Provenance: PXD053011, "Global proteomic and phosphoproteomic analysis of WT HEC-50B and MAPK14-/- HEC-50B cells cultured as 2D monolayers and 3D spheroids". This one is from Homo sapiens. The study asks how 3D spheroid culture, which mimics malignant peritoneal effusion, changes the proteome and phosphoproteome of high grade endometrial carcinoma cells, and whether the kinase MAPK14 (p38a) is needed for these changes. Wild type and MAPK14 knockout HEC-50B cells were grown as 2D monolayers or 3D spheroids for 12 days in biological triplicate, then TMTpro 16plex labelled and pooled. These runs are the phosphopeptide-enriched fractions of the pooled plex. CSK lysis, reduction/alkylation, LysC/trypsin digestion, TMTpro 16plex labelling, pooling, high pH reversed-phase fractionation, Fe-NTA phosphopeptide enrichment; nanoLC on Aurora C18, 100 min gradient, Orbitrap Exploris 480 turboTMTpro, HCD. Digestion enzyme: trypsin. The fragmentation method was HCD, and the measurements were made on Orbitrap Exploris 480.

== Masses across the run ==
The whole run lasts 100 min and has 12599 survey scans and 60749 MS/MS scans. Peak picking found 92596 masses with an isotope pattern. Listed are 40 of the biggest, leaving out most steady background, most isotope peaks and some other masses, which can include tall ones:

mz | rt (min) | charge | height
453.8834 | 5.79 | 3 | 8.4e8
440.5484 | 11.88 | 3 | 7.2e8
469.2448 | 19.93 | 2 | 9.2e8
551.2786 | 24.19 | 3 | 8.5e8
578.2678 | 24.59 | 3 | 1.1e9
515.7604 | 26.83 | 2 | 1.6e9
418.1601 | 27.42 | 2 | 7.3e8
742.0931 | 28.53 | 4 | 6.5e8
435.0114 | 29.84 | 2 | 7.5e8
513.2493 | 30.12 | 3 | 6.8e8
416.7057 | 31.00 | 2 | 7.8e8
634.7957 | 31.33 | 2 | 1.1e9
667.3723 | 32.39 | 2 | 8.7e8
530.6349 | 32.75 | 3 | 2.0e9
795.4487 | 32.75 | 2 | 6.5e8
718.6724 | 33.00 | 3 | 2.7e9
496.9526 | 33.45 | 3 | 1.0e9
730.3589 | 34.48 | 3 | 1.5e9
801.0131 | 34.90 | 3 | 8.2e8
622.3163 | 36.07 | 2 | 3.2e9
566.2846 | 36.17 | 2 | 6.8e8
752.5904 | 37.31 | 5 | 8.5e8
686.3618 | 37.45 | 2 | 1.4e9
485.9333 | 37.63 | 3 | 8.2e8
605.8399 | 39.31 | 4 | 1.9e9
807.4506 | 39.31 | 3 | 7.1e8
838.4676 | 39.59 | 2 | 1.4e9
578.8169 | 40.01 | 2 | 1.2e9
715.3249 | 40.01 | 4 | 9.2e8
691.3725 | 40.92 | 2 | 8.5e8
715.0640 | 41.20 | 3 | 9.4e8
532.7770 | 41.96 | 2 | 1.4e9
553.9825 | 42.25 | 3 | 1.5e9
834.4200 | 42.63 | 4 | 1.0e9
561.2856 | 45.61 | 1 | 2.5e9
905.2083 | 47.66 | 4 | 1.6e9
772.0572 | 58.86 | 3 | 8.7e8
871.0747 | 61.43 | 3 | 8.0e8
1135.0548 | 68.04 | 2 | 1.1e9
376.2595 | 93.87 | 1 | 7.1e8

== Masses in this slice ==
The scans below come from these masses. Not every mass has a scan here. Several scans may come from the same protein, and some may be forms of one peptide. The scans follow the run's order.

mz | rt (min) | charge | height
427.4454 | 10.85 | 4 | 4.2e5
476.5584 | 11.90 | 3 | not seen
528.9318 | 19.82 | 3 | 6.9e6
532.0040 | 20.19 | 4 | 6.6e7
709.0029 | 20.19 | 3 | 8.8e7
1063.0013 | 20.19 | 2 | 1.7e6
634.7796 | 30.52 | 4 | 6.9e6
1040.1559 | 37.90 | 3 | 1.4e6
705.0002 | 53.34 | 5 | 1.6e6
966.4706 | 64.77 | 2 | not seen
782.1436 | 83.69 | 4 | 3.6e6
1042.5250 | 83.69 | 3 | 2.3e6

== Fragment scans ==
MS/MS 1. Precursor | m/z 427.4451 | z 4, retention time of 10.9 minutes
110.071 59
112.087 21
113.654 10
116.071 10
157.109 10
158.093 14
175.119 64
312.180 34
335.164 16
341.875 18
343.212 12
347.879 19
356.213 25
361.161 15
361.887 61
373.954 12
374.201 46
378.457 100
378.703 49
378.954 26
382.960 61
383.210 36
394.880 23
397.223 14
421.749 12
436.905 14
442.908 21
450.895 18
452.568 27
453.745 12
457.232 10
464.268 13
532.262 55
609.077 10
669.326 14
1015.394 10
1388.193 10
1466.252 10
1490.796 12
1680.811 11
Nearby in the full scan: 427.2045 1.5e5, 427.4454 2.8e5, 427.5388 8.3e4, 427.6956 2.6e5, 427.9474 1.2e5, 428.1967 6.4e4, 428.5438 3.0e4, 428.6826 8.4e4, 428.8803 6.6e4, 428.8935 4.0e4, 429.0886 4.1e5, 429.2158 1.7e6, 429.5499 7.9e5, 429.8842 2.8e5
Call: [TMTpro]-S[Phospho]RSRS[Phospho]HGYHR (toss-up, 40%); else [TMTpro]-SRS[Phospho]RS[Phospho]HGYHR (long shot, 15%); else [TMTpro]-S[Phospho]RS[Phospho]RSHGYHR (long shot, 15%)
Annotation (top candidate):
175.119  y1
110.071  immonium H
532.262  y4
312.180  y2
112.087  immonium R-17
335.164  y5^2+
669.326  y5
158.093  y1-17
457.232  y3-18
157.109  y1-18

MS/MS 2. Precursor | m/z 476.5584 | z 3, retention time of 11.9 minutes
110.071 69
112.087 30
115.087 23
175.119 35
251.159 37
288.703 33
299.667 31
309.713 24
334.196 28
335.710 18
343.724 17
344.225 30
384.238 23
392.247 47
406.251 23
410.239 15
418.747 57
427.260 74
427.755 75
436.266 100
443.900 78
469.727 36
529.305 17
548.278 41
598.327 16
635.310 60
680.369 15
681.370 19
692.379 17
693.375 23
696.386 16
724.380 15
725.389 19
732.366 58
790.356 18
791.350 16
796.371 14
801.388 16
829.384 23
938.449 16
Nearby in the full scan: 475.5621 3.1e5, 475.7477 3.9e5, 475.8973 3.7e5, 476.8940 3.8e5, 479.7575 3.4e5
Call: [TMTpro]-SHS[Phospho]PSGSQTR (near certain, 99%)
Annotation:
443.900  precursor-98^3+
110.071  immonium H
635.310  y6
732.366  y7
392.247  b1
548.278  y5
469.727  y9-98^2+
175.119  y1
299.667  b3-98^2+
112.087  immonium R-17
529.305  b2
598.327  b3-98
801.388  y8-98
938.449  y9-98

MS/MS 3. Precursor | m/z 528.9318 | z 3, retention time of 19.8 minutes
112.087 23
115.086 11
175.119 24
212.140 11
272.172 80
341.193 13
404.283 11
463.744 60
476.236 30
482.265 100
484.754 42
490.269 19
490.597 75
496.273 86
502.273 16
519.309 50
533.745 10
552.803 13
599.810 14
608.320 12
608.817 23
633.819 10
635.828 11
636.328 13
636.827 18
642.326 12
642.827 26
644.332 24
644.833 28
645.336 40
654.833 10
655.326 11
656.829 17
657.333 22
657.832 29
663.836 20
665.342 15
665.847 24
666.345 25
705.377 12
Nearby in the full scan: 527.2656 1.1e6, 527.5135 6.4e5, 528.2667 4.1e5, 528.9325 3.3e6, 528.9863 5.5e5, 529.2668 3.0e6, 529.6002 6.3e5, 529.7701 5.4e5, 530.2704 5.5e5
Call: [TMTpro]-VDGERERS[Phospho]PR (near certain, 99%)
Annotation:
496.273  precursor-98^3+
272.172  y2
519.309  b2
484.754  y8-98^2+
175.119  y1
112.087  immonium R-17
341.193  y3-98
705.377  b4
608.320  b8-98^2+
404.283  b1
533.745  y8^2+

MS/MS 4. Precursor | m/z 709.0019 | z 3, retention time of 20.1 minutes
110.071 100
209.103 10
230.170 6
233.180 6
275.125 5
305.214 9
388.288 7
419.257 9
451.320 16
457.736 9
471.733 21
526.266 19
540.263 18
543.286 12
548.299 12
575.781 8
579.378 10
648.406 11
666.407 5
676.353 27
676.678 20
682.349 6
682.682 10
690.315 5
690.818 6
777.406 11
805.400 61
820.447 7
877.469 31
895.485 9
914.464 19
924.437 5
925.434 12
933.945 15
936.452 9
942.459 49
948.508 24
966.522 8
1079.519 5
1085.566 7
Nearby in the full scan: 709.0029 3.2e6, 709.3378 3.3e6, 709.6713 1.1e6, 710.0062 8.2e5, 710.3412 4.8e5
Call: [TMTpro]-NEQEHHAGGDS[Phospho]QK[TMTpro] (near certain, 99%)
Annotation:
110.071  immonium H
805.400  b4
942.459  b5
877.469  y6-98
676.353  b3
948.508  y7-98
471.733  b5^2+
914.464  a5
540.263  b6^2+
451.320  y1
925.434  b5-17
548.299  b2
543.286  y8-98^2+
648.406  y3-98
777.406  a4
209.103  HA internal
579.378  y2
305.214  cleaved tag
419.257  b1
575.781  b7^2+
820.447  y5-98
1085.566  y8-98
690.818  b10^2+ iso1
690.315  b10^2+
1079.519  b6
275.125  HH internal

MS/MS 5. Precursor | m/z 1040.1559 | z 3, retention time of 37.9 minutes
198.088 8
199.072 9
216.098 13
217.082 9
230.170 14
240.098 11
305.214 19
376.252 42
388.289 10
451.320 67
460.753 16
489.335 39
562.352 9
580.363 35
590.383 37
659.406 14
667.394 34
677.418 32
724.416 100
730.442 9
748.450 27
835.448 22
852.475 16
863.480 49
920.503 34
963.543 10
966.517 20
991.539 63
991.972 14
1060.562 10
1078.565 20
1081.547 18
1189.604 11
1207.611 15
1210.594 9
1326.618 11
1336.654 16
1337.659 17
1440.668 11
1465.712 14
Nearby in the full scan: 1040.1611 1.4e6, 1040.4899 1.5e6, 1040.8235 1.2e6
Call: [TMTpro]-ALTSADGASEEQSQNDEDNQGSEK[TMTpro] (near certain, 99%)
Annotation:
724.416  y4
451.320  y1
991.539  b8
863.480  b6
376.252  b1
489.335  b2
590.383  b3
580.363  y2
667.394  y3
920.503  b7
677.418  b4
748.450  b5
835.448  y5-17
966.517  y6
1078.565  b9
305.214  cleaved tag
1081.547  y7
1337.659  b11 iso1
1336.654  b11
852.475  y5
1207.611  b10
659.406  b4-18
216.098  QS internal
1189.604  b10-18
1060.562  b9-18
963.543  a8
217.082  SE internal
1210.594  y8
199.072  SE-18 internal
730.442  b5-18
562.352  y2-18
198.088  QS-18 internal

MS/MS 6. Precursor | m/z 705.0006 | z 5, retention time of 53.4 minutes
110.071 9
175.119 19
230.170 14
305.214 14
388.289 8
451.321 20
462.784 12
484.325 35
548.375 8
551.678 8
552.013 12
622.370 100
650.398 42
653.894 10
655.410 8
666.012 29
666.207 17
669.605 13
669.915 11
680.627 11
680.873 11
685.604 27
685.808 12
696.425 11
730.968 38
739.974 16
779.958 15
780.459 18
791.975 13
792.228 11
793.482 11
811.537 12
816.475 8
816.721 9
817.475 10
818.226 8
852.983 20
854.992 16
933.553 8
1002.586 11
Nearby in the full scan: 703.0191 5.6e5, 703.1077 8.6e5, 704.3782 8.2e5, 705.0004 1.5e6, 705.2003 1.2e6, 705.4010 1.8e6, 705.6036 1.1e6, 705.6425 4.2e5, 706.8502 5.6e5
Call: [TMTpro]-QEEK[TMTpro]PK[TMTpro]PDPVLK[TMTpro]S[Phospho]PS[Phospho]PVLR (very likely, 90%)
Annotation:
622.370  b8^3+
650.398  y6-98
484.325  y4
175.119  y1
780.459  y11-98^2+ iso1
779.958  y11-98^2+
305.214  cleaved tag
552.013  b6^3+ iso1
551.678  b6^3+

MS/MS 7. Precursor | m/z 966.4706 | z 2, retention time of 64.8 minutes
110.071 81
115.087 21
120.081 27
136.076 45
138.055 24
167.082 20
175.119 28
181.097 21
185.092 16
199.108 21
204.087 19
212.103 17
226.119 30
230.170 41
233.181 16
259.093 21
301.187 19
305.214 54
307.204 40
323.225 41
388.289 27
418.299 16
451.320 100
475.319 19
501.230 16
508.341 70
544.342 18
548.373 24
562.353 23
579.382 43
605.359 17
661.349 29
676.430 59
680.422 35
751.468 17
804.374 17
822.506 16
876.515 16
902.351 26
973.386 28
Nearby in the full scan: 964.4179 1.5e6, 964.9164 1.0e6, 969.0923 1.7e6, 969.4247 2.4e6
Call: [TMTpro]-IGST[Phospho]ENIS[Phospho]NTK[TMTpro] (long shot, 25%); else [TMTpro]-IGST[Phospho]ENISNT[Phospho]K[TMTpro] (long shot, 25%); else [TMTpro]-IGS[Phospho]TENIS[Phospho]NTK[TMTpro] (long shot, 15%); else [TMTpro]-IGS[Phospho]TENISNT[Phospho]K[TMTpro] (long shot, 10%)
Annotation (top candidate):
451.320  y1
305.214  cleaved tag
562.353  b3
475.319  b2
544.342  b3-18
418.299  b1

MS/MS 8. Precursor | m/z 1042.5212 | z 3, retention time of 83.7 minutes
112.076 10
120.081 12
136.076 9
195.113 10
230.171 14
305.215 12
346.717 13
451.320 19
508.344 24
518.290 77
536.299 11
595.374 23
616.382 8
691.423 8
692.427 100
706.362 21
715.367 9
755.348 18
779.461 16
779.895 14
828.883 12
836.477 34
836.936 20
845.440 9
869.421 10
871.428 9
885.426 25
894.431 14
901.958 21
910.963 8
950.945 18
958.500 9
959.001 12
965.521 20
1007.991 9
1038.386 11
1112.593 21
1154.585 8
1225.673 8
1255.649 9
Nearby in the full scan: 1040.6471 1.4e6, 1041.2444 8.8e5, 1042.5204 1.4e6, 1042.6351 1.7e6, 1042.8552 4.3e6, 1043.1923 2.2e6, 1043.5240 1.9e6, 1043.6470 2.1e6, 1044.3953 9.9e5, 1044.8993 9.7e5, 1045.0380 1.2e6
Call: [TMTpro]-SGS[Phospho]PRPTEPTDFLMLFEGSPSGK[TMTpro] (very likely, 95%)
Annotation:
692.427  y4
518.290  b3-98
836.477  y6
885.426  b13^2+
508.344  y2
595.374  y3
1112.593  y8
901.958  b14-98^2+
706.362  b11-98^2+
965.521  y7
451.320  y1
950.945  b14^2+
755.348  b11^2+
779.461  y5
779.895  b12-98^2+
346.717  y4^2+
305.215  cleaved tag
120.081  immonium F
959.001  b15-98^2+ iso1
828.883  b12^2+
869.421  b5
1255.649  y20^2+
958.500  b15-98^2+
1225.673  y9

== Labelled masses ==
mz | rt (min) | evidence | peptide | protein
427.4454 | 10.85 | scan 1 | [TMTpro]-S[Phospho]RSRS[Phospho]HGYHR (only a guess) | RBBP6, if the peptide is right
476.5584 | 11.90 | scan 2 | [TMTpro]-SHS[Phospho]PSGSQTR | RBBP6
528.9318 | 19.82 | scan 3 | [TMTpro]-VDGERERS[Phospho]PR | RBBP6
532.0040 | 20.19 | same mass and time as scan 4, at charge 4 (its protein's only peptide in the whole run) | [TMTpro]-NEQEHHAGGDS[Phospho]QK[TMTpro] | GALNT7 (rests on one peptide)
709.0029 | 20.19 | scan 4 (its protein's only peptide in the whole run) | [TMTpro]-NEQEHHAGGDS[Phospho]QK[TMTpro] | GALNT7 (rests on one peptide)
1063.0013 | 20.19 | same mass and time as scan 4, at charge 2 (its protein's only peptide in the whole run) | [TMTpro]-NEQEHHAGGDS[Phospho]QK[TMTpro] | GALNT7 (rests on one peptide)
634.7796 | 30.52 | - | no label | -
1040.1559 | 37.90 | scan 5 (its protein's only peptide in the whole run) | [TMTpro]-ALTSADGASEEQSQNDEDNQGSEK[TMTpro] | MRPS27 (rests on one peptide)
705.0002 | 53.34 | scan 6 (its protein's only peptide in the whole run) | [TMTpro]-QEEK[TMTpro]PK[TMTpro]PDPVLK[TMTpro]S[Phospho]PS[Phospho]PVLR | EIF4G3 (rests on one peptide)
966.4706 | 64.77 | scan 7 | [TMTpro]-IGST[Phospho]ENIS[Phospho]NTK[TMTpro] (only a guess) | RBBP6, if the peptide is right
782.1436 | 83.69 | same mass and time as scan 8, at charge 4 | [TMTpro]-SGS[Phospho]PRPTEPTDFLMLFEGSPSGK[TMTpro] | CEP131
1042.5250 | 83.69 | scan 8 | [TMTpro]-SGS[Phospho]PRPTEPTDFLMLFEGSPSGK[TMTpro] | CEP131

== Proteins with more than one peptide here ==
- Scans 2 and 3: 2 peptides of E3 ubiquitin-protein ligase RBBP6 (RBBP6, Q7Z6E9). These scans cover residues 1045-1054 and 1703-1712 of its 1792 residues. Scans 1 and 7 may belong here too.